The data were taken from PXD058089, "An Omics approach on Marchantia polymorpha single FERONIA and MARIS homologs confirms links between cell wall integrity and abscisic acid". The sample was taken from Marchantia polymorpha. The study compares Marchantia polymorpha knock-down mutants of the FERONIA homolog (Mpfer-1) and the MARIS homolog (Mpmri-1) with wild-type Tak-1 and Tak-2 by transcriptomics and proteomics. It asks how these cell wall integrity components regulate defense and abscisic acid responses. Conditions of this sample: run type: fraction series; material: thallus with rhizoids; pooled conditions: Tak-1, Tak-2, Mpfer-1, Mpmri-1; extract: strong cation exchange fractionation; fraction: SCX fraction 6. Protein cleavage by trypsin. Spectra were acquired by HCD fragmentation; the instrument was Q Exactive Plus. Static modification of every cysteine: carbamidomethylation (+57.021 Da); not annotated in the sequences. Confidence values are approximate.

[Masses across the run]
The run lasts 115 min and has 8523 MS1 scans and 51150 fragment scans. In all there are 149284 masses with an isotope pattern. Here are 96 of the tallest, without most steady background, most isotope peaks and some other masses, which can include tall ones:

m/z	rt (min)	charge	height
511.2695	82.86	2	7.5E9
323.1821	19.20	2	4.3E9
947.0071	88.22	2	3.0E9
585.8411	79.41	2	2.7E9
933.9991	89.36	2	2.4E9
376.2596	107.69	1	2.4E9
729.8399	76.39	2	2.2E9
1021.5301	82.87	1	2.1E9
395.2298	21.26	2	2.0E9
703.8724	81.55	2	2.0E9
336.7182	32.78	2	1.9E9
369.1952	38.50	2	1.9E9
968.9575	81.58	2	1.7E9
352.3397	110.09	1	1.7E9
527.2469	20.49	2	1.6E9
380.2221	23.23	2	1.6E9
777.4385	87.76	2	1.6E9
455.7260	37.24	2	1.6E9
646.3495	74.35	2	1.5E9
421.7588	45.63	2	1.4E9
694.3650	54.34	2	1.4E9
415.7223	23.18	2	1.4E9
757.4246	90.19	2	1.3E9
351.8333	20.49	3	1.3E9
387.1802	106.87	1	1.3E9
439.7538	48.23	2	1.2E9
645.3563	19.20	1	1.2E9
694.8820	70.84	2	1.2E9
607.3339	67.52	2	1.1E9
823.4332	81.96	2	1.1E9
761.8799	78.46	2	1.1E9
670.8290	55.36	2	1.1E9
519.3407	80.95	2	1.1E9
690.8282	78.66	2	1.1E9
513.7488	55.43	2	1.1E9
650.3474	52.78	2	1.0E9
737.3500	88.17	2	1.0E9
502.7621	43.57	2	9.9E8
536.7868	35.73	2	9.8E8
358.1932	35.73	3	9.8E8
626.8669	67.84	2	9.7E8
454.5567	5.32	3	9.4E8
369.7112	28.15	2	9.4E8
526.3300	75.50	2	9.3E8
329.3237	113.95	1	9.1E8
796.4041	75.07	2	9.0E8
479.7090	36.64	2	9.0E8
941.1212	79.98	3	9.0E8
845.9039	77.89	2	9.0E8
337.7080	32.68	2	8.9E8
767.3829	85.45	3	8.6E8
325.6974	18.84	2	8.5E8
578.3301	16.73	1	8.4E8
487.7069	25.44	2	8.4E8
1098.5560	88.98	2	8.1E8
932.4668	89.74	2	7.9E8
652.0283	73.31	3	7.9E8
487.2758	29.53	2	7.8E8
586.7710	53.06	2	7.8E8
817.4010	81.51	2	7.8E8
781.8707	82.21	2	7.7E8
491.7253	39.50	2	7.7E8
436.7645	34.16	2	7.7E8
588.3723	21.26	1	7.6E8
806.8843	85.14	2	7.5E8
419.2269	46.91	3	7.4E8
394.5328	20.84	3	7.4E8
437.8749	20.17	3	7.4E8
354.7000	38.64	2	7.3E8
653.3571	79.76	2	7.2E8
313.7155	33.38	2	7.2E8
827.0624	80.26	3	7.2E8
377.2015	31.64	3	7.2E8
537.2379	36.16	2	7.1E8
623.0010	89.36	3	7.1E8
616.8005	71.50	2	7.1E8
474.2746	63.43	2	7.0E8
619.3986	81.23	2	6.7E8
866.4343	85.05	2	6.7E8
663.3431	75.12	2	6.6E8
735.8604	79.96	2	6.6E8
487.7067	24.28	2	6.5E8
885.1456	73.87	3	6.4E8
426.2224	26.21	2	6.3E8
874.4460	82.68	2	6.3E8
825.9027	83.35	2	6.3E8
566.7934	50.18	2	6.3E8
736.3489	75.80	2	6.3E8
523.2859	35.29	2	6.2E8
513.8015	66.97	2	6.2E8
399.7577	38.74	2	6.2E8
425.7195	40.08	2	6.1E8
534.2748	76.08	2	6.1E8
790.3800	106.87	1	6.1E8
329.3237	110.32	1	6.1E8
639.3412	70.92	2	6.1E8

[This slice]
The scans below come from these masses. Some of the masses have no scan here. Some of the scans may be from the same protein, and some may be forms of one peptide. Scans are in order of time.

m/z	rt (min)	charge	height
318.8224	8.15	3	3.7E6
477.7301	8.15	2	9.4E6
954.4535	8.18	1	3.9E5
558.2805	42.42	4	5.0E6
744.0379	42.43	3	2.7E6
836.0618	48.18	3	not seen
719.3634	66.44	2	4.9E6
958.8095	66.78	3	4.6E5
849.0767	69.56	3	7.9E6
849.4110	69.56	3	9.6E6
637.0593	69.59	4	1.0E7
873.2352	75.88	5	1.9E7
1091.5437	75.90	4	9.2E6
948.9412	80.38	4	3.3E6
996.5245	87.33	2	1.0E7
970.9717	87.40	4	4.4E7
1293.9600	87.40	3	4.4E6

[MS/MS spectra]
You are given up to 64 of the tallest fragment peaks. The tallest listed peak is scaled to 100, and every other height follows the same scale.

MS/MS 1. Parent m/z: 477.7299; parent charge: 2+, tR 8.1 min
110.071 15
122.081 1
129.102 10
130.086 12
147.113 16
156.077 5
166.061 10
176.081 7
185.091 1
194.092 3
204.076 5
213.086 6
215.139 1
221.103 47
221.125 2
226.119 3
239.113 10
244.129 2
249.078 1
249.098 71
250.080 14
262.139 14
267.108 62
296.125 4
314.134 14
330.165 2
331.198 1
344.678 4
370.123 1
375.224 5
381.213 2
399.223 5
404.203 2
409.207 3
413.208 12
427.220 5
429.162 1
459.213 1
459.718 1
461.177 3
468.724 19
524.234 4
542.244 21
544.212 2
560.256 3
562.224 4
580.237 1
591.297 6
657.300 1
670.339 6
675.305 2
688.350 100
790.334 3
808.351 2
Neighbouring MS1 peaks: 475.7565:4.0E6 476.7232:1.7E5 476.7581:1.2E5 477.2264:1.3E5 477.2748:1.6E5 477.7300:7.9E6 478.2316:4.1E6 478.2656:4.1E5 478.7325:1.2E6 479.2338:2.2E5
Peaks accounted for:
147.113 → y1 +K
262.139 → y2 +D
375.224 → y3 +L
591.297 → y5 +DT
688.350 → y6 +P
344.678 → y6^2
413.208 → y7^2 +H
267.108 → b2 +EH
580.237 → b5 +PDT
808.351 → b7 +LD
129.102 → y1-H2O
130.086 → y1-NH3
244.129 → y2-H2O
670.339 → y6-H2O
404.203 → y7-H2O^2
249.098 → b2-H2O
461.177 → b4-H2O
562.224 → b5-H2O
675.305 → b6-H2O
790.334 → b7-H2O
239.113 → a2
468.724 → precursor-H2O^2
185.091 → internal PD-CO
213.086 → internal PD
215.139 → internal TL
296.125 → internal PDT-H2O
314.134 → internal PDT
330.165 → internal DTL
427.220 → internal PDTL
542.244 → internal PDTLD
110.071 → immonium H
Interpretation: EHPDTLDK (99%)
Protein: Uncharacterized protein (MARPO_0081s0068, A0A2R6WKH0)

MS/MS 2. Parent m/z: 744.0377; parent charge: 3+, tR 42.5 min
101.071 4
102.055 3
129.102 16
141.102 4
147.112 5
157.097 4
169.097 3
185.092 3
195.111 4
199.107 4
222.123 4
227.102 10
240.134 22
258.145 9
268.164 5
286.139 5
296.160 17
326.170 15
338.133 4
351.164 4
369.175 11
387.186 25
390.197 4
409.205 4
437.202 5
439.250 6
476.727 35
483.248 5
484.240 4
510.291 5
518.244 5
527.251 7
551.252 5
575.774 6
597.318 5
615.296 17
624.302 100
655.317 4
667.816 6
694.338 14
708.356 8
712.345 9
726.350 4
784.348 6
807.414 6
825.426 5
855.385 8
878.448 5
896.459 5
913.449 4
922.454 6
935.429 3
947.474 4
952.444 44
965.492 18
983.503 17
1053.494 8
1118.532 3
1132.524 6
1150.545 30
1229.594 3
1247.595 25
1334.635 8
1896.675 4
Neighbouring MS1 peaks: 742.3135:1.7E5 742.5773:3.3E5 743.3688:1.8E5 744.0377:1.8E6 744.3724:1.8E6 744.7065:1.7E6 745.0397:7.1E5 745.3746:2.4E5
Peaks accounted for:
147.112 → y1 +K
390.197 → y3 +NE
527.251 → y4 +H
655.317 → y5 +Q
784.348 → y6 +E
855.385 → y7 +A
952.444 → y8 +P
476.727 → y8^2
1053.494 → y9 +T
1150.545 → y10 +P
575.774 → y10^2
1247.595 → y11 +P
624.302 → y11^2
1334.635 → y12 +S
667.816 → y12^2
922.454 → y17^2
258.145 → b2 +EK
387.186 → b3 +E
484.240 → b4 +P
712.345 → b6 +EV
825.426 → b7 +I
896.459 → b8 +A
983.503 → b9 +S
129.102 → y1-H2O
935.429 → y8-NH3
518.244 → y9-H2O^2
1132.524 → y10-H2O
1229.594 → y11-H2O
615.296 → y11-H2O^2
913.449 → y17-H2O^2
240.134 → b2-H2O
369.175 → b3-H2O
185.092 → b3-H2O^2
694.338 → b6-H2O
807.414 → b7-H2O
878.448 → b8-H2O
965.492 → b9-H2O
483.248 → b9-H2O^2
102.055 → a1
141.102 → internal PA-CO
169.097 → internal PA
195.111 → internal PP
199.107 → internal PT
227.102 → internal EP
296.160 → internal PPT
326.170 → internal PEV
439.250 → internal PEVI
510.291 → internal PEVIA
597.318 → internal PEVIAS
101.071 → immonium Q
Interpretation: EKEPEVIASPPTPAEQHNEK (99%)
Protein: Uncharacterized protein (MARPO_0081s0068, A0A2R6WKH0)

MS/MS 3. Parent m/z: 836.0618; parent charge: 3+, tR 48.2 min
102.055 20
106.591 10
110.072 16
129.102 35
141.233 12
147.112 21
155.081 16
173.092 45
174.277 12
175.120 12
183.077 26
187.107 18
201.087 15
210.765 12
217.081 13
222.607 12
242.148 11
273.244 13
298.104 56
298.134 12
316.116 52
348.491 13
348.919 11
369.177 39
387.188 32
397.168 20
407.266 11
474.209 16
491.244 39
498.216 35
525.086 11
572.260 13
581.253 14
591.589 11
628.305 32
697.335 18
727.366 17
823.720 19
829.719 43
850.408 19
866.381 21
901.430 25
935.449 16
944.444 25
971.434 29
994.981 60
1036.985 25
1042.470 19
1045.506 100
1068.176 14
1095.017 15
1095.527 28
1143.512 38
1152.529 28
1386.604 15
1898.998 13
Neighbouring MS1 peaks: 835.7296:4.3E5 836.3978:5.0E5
Peaks accounted for:
147.112 → y1 +K
491.244 → y4 +SQE
628.305 → y5 +H
727.366 → y6 +V
971.434 → y8 +DE
1042.470 → y9 +A
1143.512 → y10 +T
572.260 → y10^2
850.408 → y15^2
944.444 → y17^2 +ST
994.981 → y18^2 +T
1045.506 → y19^2 +T
1095.017 → y20^2 +V
1152.529 → y21^2 +D
201.087 → b2 +EA
316.116 → b3 +D
129.102 → y1-H2O
387.188 → y3-NH3
935.449 → y17-H2O^2
1036.985 → y19-NH3^2
183.077 → b2-H2O
298.104 → b3-H2O
397.168 → b4-H2O
498.216 → b5-H2O
102.055 → a1
173.092 → a2
829.719 → precursor-NH3^3
110.072 → immonium H
1095.527 → y20^2 M+1
Interpretation: EADVTTSTADKELTADEVHSQEK via the M+2 peak (99%)
Protein: Uncharacterized protein (MARPO_0081s0068, A0A2R6WKH0)

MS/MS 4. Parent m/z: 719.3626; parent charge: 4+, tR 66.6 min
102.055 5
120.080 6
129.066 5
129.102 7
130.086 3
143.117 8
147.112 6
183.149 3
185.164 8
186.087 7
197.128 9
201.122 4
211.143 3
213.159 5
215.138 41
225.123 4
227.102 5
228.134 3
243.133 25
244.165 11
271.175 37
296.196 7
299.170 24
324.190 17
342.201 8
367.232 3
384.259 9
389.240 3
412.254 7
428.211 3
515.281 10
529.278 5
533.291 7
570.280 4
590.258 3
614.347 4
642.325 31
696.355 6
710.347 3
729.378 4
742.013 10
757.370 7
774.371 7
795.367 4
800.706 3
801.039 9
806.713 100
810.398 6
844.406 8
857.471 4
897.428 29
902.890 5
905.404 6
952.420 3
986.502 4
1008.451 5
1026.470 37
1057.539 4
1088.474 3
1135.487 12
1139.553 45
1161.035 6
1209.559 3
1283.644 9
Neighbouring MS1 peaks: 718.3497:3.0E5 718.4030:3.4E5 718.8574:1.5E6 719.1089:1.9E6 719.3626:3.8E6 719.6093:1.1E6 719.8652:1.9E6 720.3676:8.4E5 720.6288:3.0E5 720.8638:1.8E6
Peaks accounted for:
147.112 → y1 +K
244.165 → y2 +P
515.281 → y5 +PSS
614.347 → y6 +V
729.378 → y7 +D
857.471 → y8 +K
1057.539 → y10 +AE
529.278 → y10^2
1283.644 → y12 +PE
642.325 → y12^2
757.370 → y14^2 +TE
742.013 → y20^3
1161.035 → y21^2 +P
1209.559 → y22^2 +P
806.713 → y22^3
844.406 → y23^3 +L
243.133 → b2 +EI
342.201 → b3 +V
129.102 → y1-H2O
130.086 → y1-NH3
225.123 → b2-H2O
324.190 → b3-H2O
102.055 → a1
215.138 → a2
183.149 → internal LP-CO
185.164 → internal IV-CO
197.128 → internal VP
201.122 → internal VT
211.143 → internal LP
213.159 → internal IV
227.102 → internal EP
590.258 → internal PPHEE
Interpretation: EIVLPPHEEESVTEPEAEKDVPSSPK via the M+2 peak (99%)
Protein: Uncharacterized protein (MARPO_0081s0068, A0A2R6WKH0)

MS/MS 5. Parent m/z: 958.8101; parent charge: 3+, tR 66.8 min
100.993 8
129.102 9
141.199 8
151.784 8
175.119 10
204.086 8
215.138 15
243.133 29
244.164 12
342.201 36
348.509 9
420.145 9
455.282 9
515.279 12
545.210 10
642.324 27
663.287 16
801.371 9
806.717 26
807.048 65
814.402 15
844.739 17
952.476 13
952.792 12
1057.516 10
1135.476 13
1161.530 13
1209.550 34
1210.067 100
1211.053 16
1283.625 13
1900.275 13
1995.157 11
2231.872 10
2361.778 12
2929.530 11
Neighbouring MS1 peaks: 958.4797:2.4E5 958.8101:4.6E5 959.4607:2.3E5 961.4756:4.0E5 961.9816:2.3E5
Peaks accounted for:
244.164 → y2 +PK
515.279 → y5 +PSS
1283.625 → y12
642.324 → y12^2
1209.550 → y22^2
243.133 → b2 +EI
342.201 → b3 +V
455.282 → b4 +L
129.102 → y1-H2O
215.138 → a2
952.476 → precursor-NH3^3
Interpretation: EIVLPPHEEESVTEPEAEKDVPSSPK via the M+2 peak (60%)
Protein: Uncharacterized protein (MARPO_0081s0068, A0A2R6WKH0), if the peptide is right

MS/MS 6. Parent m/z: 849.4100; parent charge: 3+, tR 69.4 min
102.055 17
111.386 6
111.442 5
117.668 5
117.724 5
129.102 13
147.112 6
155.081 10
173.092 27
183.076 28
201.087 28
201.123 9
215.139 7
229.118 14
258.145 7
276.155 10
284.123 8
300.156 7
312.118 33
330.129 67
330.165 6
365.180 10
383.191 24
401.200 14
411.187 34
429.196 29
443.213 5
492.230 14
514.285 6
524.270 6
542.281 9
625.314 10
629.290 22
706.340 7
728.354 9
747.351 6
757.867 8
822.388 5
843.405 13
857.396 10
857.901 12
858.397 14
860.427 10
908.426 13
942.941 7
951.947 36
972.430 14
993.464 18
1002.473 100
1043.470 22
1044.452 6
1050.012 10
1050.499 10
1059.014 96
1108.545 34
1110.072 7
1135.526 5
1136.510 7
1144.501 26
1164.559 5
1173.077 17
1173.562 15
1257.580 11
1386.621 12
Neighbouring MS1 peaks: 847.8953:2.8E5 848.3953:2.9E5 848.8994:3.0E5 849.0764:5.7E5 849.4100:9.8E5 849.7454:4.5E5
Peaks accounted for:
147.112 → y1 +K
276.155 → y2 +E
492.230 → y4 +SE
629.290 → y5 +H
728.354 → y6 +V
857.396 → y7 +E
972.430 → y8 +D
1043.470 → y9 +A
1144.501 → y10 +T
1257.580 → y11 +L
1386.621 → y12 +E
757.867 → y13^2 +K
822.388 → y14^2 +E
857.901 → y15^2 +A
908.426 → y16^2 +T
951.947 → y17^2 +S
1002.473 → y18^2 +T
1059.014 → y19^2 +I
1108.545 → y20^2 +V
1173.077 → y21^2 +E
201.087 → b2 +EA
330.129 → b3 +E
429.196 → b4 +V
542.281 → b5 +I
1135.526 → b21^2
129.102 → y1-H2O
258.145 → y2-H2O
942.941 → y17-H2O^2
993.464 → y18-H2O^2
1050.012 → y19-H2O^2
1050.499 → y19-NH3^2
1164.559 → y21-NH3^2
183.076 → b2-H2O
312.118 → b3-H2O
411.187 → b4-H2O
524.270 → b5-H2O
625.314 → b6-H2O
102.055 → a1
173.092 → a2
401.200 → a4
514.285 → a5
843.405 → precursor-NH3^3
201.123 → internal EV-CO
215.139 → internal IT
229.118 → internal EV
300.156 → internal AEV
858.397 → y15^2 M+1
Interpretation: EAEVITSTAEKELTADEVHSEEK via the M+1 peak (99%)
Protein: Uncharacterized protein (MARPO_0081s0068, A0A2R6WKH0)

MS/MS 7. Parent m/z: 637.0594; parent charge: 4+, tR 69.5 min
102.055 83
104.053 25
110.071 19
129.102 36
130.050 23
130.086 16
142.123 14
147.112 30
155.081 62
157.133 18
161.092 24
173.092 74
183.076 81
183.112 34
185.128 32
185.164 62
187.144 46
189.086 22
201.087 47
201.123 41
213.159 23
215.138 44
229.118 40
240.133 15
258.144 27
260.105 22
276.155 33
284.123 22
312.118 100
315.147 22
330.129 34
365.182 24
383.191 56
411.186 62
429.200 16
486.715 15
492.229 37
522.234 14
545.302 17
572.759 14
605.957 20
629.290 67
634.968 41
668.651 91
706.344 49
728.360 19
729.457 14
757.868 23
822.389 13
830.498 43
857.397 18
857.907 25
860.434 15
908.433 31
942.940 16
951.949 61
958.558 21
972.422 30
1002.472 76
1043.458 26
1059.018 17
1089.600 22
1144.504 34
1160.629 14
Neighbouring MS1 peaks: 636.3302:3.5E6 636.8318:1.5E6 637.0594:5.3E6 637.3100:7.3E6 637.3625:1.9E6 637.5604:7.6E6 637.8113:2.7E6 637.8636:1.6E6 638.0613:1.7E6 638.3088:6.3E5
Peaks accounted for:
147.112 → y1 +K
276.155 → y2 +E
492.229 → y4 +SE
629.290 → y5 +H
315.147 → y5^2
728.360 → y6 +V
857.397 → y7 +E
972.422 → y8 +D
486.715 → y8^2
1043.458 → y9 +A
522.234 → y9^2
1144.504 → y10 +T
572.759 → y10^2
757.868 → y13^2 +KEL
822.389 → y14^2 +E
857.907 → y15^2 +A
908.433 → y16^2 +T
605.957 → y16^3
951.949 → y17^2 +S
634.968 → y17^3
1002.472 → y18^2 +T
668.651 → y18^3
1059.018 → y19^2 +I
706.344 → y19^3
201.087 → b2 +EA
330.129 → b3 +E
429.200 → b4 +V
129.102 → y1-H2O
130.086 → y1-NH3
258.144 → y2-H2O
942.940 → y17-H2O^2
183.076 → b2-H2O
312.118 → b3-H2O
411.186 → b4-H2O
102.055 → a1
173.092 → a2
161.092 → internal TS-CO
185.164 → internal VI-CO
187.144 → internal IT-CO
189.086 → internal TS
201.123 → internal EV-CO
213.159 → internal VI
215.138 → internal IT
229.118 → internal EV
110.071 → immonium H
Interpretation: EAEVITSTAEKELTADEVHSEEK (99%)
Protein: Uncharacterized protein (MARPO_0081s0068, A0A2R6WKH0)

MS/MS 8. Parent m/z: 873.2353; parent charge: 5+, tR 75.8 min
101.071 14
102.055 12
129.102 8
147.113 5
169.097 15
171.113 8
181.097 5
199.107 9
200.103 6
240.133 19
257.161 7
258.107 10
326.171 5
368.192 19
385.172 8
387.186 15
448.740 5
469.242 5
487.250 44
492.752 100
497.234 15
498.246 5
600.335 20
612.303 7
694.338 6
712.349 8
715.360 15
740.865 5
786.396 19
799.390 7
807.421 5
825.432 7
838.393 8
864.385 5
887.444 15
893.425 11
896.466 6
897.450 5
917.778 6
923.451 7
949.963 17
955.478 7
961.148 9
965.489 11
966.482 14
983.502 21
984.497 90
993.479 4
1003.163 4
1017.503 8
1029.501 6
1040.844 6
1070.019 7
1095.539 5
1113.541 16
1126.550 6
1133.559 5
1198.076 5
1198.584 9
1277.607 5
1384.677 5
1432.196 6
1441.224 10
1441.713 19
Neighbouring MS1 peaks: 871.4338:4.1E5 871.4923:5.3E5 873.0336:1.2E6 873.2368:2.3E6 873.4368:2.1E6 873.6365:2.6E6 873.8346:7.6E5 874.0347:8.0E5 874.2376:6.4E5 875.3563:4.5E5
Peaks accounted for:
147.113 → y1 +K
487.250 → y4 +PQD
600.335 → y5 +L
715.360 → y6 +D
786.396 → y7 +A
887.444 → y8 +T
984.497 → y9 +P
492.752 → y9^2
1113.541 → y10 +E
740.865 → y14^2
387.186 → b3 +EKE
712.349 → b6 +PEV
825.432 → b7 +I
896.466 → b8 +A
448.740 → b8^2
983.502 → b9 +S
1384.677 → b25^2
923.451 → b25^3
1441.224 → b26^2 +L
961.148 → b26^3
1040.844 → b29^3 +PAA
1126.550 → b31^3 +QE
129.102 → y1-H2O
469.242 → y4-H2O
1095.539 → y10-H2O
612.303 → y11-H2O^2
240.133 → b2-H2O
694.338 → b6-H2O
807.421 → b7-H2O
965.489 → b9-H2O
966.482 → b9-NH3
1432.196 → b26-H2O^2
102.055 → a1
169.097 → internal PA
171.113 → internal PT-CO
181.097 → internal PT-H2O
199.107 → internal PT
200.103 → internal AQ
258.107 → internal EQ
326.171 → internal PEV
368.192 → internal PAAQ
385.172 → internal PTAD
497.234 → internal PAAQE
101.071 → immonium Q
1441.713 → b26^2 M+1
Interpretation: EKEPEVIASPPTPAEQHNEKDNVDILPAAQEPTADLPQDK via the M+1 peak (85%)
Protein: Uncharacterized protein (MARPO_0081s0068, A0A2R6WKH0)

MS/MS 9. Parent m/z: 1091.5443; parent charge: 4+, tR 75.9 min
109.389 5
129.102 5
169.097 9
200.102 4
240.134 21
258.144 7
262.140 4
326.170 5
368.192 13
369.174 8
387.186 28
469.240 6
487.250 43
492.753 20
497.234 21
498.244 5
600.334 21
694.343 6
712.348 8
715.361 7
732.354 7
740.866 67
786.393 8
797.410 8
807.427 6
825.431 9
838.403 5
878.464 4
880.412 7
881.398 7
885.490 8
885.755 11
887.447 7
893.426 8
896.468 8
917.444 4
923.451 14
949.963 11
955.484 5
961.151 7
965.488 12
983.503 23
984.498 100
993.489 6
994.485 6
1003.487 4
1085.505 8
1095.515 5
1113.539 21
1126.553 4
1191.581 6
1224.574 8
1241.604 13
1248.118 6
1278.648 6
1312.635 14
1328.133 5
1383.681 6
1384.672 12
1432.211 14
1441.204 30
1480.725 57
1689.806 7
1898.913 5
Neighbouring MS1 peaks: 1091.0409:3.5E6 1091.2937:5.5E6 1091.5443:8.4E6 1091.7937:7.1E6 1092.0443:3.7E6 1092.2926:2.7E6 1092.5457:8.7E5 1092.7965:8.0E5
Peaks accounted for:
262.140 → y2 +DK
487.250 → y4 +PQ
600.334 → y5 +L
715.361 → y6 +D
786.393 → y7 +A
887.447 → y8 +T
984.498 → y9 +P
492.753 → y9^2
1113.539 → y10 +E
1241.604 → y11 +Q
1312.635 → y12 +A
1383.681 → y13 +A
1480.725 → y14 +P
740.866 → y14^2
797.410 → y15^2 +L
258.144 → b2 +EK
387.186 → b3 +E
712.348 → b6 +PEV
825.431 → b7 +I
896.468 → b8 +A
983.503 → b9 +S
1278.648 → b12 +PPT
1328.133 → b24^2
885.755 → b24^3
1384.672 → b25^2 +I
923.451 → b25^3
1441.204 → b26^2 +L
961.151 → b26^3
993.489 → b27^3 +P
1126.553 → b31^3
129.102 → y1-H2O
469.240 → y4-H2O
1224.574 → y11-NH3
732.354 → y14-NH3^2
240.134 → b2-H2O
369.174 → b3-H2O
694.343 → b6-H2O
807.427 → b7-H2O
878.464 → b8-H2O
965.488 → b9-H2O
1432.211 → b26-H2O^2
169.097 → internal PA
200.102 → internal AQ
326.170 → internal PEV
368.192 → internal PAAQ
497.234 → internal PAAQE
Interpretation: EKEPEVIASPPTPAEQHNEKDNVDILPAAQEPTADLPQDK via the M+2 peak (99%)
Protein: Uncharacterized protein (MARPO_0081s0068, A0A2R6WKH0)

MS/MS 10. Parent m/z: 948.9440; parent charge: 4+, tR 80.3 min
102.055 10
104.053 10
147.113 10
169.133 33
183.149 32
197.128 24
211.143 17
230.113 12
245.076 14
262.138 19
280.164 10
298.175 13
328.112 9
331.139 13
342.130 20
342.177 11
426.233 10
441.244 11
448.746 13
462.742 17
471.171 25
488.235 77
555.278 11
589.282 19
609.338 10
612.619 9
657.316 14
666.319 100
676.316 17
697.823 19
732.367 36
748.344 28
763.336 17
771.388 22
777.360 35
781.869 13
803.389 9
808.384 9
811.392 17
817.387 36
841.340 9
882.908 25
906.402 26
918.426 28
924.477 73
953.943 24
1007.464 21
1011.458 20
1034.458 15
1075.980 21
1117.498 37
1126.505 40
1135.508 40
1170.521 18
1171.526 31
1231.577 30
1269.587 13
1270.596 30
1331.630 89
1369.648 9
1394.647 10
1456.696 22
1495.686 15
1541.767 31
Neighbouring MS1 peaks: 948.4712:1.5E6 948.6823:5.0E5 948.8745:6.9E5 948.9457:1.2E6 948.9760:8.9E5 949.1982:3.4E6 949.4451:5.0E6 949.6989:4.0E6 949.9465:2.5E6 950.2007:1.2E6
Peaks accounted for:
147.113 → y1 +K
262.138 → y2 +D
488.235 → y4 +PE
589.282 → y5 +T
676.316 → y6 +S
777.360 → y7 +T
906.402 → y8 +E
1034.458 → y9 +Q
1135.508 → y10 +T
1331.630 → y12 +PV
666.319 → y12^2
1541.767 → y14 +PL
771.388 → y14^2
811.392 → b7
924.477 → b8 +L
462.742 → b8^2
1394.647 → b12
697.823 → b12^2
781.869 → b14^2 +PA
817.387 → b15^2 +A
882.908 → b16^2 +M
918.426 → b17^2 +A
612.619 → b17^3
953.943 → b18^2 +A
1011.458 → b19^2 +D
1075.980 → b20^2 +E
1126.505 → b21^2 +T
1231.577 → b23^2 +PL
1117.498 → y10-H2O
657.316 → y12-H2O^2
808.384 → b15-H2O^2
169.133 → internal PV-CO
183.149 → internal LP-CO
197.128 → internal PV
211.143 → internal LP
230.113 → internal TQ
245.076 → internal ED
280.164 → internal PVT-H2O
298.175 → internal PVT
342.130 → internal PED
426.233 → internal PVTQ
471.171 → internal PEDE
555.278 → internal PVTQE
102.055 → immonium E
104.053 → immonium M
Interpretation: HDKETSLLPEDEPAAMAADETPLPVTQETSTPEDK (99%)
Protein: Uncharacterized protein (MARPO_0081s0068, A0A2R6WKH0)
Likely also present: AGVNVSVVYGSMPPEAYR (2+), giving b4 342.177, b5 441.244, y6 732.367, y9 1007.464, y10 1170.521, y11 1269.587

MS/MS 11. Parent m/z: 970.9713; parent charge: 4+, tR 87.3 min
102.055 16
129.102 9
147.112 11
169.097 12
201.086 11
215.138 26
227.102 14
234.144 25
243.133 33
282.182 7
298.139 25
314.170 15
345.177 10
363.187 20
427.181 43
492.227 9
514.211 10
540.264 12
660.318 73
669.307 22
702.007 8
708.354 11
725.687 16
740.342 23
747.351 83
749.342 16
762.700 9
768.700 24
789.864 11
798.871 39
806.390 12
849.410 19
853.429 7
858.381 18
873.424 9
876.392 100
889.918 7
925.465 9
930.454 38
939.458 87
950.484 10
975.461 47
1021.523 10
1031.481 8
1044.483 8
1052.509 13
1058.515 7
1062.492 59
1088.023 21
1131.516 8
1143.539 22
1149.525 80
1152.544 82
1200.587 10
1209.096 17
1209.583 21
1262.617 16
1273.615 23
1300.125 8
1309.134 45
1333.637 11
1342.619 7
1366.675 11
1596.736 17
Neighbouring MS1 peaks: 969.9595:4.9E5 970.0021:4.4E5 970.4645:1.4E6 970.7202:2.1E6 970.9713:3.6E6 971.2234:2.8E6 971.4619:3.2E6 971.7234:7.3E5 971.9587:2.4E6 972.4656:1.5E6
Peaks accounted for:
147.112 → y1 +K
234.144 → y2 +S
363.187 → y3 +E
492.227 → y4 +E
660.318 → y6 +PA
747.351 → y7 +S
876.392 → y8 +E
975.461 → y9 +V
1062.492 → y10 +S
1149.525 → y11 +S
1262.617 → y12 +L
1333.637 → y13 +A
243.133 → b2 +EL
749.342 → b13^2
1596.736 → b14 +V
798.871 → b14^2
939.458 → b17^2 +PAL
1052.509 → b19^2 +PE
702.007 → b19^3
1088.023 → b20^2 +A
725.687 → b20^3
1152.544 → b21^2 +E
768.700 → b21^3
1209.096 → b22^2 +L
806.390 → b22^3
1273.615 → b23^2 +E
849.410 → b23^3
1309.134 → b24^2 +A
129.102 → y1-H2O
345.177 → y3-H2O
858.381 → y8-H2O
1044.483 → y10-H2O
1131.516 → y11-H2O
740.342 → b7-H2O
789.864 → b14-H2O^2
930.454 → b17-H2O^2
1143.539 → b21-H2O^2
1300.125 → b24-H2O^2
102.055 → a1
215.138 → a2
169.097 → internal PA
201.086 → internal EA
227.102 → internal PE
282.182 → internal PAL
298.139 → internal PEA
314.170 → internal AEL
427.181 → internal PEAE
514.211 → internal PAEES
540.264 → internal PEAEL
669.307 → internal PEAELE
Interpretation: ELTADEVHSEEKEVPALPEAELEALSSVESPAEESK via the M+2 peak (98%)
Protein: Uncharacterized protein (MARPO_0081s0068, A0A2R6WKH0)

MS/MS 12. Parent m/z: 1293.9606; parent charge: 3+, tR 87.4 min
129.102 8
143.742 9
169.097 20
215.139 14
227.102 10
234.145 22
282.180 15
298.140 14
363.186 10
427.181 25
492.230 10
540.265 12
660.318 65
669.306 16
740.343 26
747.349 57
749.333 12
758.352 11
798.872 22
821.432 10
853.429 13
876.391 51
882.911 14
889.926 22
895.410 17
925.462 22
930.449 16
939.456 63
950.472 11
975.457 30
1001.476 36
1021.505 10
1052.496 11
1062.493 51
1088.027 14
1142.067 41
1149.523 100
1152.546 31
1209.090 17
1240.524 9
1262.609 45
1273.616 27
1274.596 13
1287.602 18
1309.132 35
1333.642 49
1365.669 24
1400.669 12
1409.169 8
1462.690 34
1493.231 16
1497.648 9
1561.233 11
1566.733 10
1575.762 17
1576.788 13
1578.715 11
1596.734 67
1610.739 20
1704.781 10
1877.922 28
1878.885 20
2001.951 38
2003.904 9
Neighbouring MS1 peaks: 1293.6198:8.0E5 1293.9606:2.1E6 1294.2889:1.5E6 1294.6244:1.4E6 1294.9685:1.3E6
Peaks accounted for:
234.145 → y2 +SK
363.186 → y3 +E
492.230 → y4 +E
660.318 → y6 +PA
747.349 → y7 +S
876.391 → y8 +E
975.457 → y9 +V
1062.493 → y10 +S
1149.523 → y11 +S
1262.609 → y12 +L
1333.642 → y13 +A
1462.690 → y14 +E
1575.762 → y15 +L
2001.951 → y19
1001.476 → y19^2
1142.067 → y22^2 +PAL
1561.233 → y29^2
758.352 → b7
895.410 → b8 +H
1240.524 → b11 +SEE
1497.648 → b13 +KE
749.333 → b13^2
1596.734 → b14 +V
798.872 → b14^2
882.911 → b16^2 +PA
1877.922 → b17 +L
939.456 → b17^2
1052.496 → b19^2 +PE
1088.027 → b20^2 +A
1152.546 → b21^2 +E
1209.090 → b22^2 +L
1273.616 → b23^2 +E
1309.132 → b24^2 +A
1365.669 → b25^2 +L
1409.169 → b26^2 +S
1566.733 → b29^2 +SVE
129.102 → y1-H2O
740.343 → b7-H2O
1578.715 → b14-H2O
930.449 → b17-H2O^2
1400.669 → b26-NH3^2
1493.231 → b28-H2O^2
215.139 → a2
1287.602 → precursor-H2O^3
169.097 → internal PA
227.102 → internal PE
282.180 → internal PAL
298.140 → internal PEA
427.181 → internal PEAE
540.265 → internal PEAEL
669.306 → internal PEAELE
Interpretation: ELTADEVHSEEKEVPALPEAELEALSSVESPAEESK via the M+1 peak (99%)
Protein: Uncharacterized protein (MARPO_0081s0068, A0A2R6WKH0)

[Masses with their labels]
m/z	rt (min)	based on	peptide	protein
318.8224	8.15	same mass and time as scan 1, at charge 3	EHPDTLDK	Uncharacterized protein (A0A2R6WKH0)
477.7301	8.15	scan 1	EHPDTLDK	Uncharacterized protein (A0A2R6WKH0)
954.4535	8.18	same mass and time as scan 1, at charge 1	EHPDTLDK	Uncharacterized protein (A0A2R6WKH0)
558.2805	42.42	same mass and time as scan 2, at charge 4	EKEPEVIASPPTPAEQHNEK	Uncharacterized protein (A0A2R6WKH0)
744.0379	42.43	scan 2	EKEPEVIASPPTPAEQHNEK	Uncharacterized protein (A0A2R6WKH0)
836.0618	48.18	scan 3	EADVTTSTADKELTADEVHSQEK via the M+2 peak	Uncharacterized protein (A0A2R6WKH0)
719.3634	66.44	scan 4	EIVLPPHEEESVTEPEAEKDVPSSPK via the M+2 peak	Uncharacterized protein (A0A2R6WKH0)
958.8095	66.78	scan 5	EIVLPPHEEESVTEPEAEKDVPSSPK via the M+2 peak (uncertain)	Uncharacterized protein (A0A2R6WKH0), if the peptide is right
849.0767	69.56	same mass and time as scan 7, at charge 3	EAEVITSTAEKELTADEVHSEEK	Uncharacterized protein (A0A2R6WKH0)
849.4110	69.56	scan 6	EAEVITSTAEKELTADEVHSEEK via the M+1 peak	Uncharacterized protein (A0A2R6WKH0)
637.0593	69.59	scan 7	EAEVITSTAEKELTADEVHSEEK	Uncharacterized protein (A0A2R6WKH0)
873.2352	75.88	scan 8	EKEPEVIASPPTPAEQHNEKDNVDILPAAQEPTADLPQDK via the M+1 peak	Uncharacterized protein (A0A2R6WKH0)
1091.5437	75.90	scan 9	EKEPEVIASPPTPAEQHNEKDNVDILPAAQEPTADLPQDK via the M+2 peak	Uncharacterized protein (A0A2R6WKH0)
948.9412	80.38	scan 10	HDKETSLLPEDEPAAMAADETPLPVTQETSTPEDK	Uncharacterized protein (A0A2R6WKH0)
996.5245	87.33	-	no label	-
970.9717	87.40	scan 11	ELTADEVHSEEKEVPALPEAELEALSSVESPAEESK via the M+2 peak	Uncharacterized protein (A0A2R6WKH0)
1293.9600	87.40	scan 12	ELTADEVHSEEKEVPALPEAELEALSSVESPAEESK via the M+1 peak	Uncharacterized protein (A0A2R6WKH0)

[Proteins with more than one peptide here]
- Scans 1, 2, 3, 4, 6, 7, 8, 9, 10, 11 and 12: 8 peptides of Uncharacterized protein (MARPO_0081s0068, A0A2R6WKH0). These scans cover residues 2651-2685, 2713-2759, 2851-2876, 2991-3038 and 3149-3171 of its 9934 residues. Scan 5 may belong here too.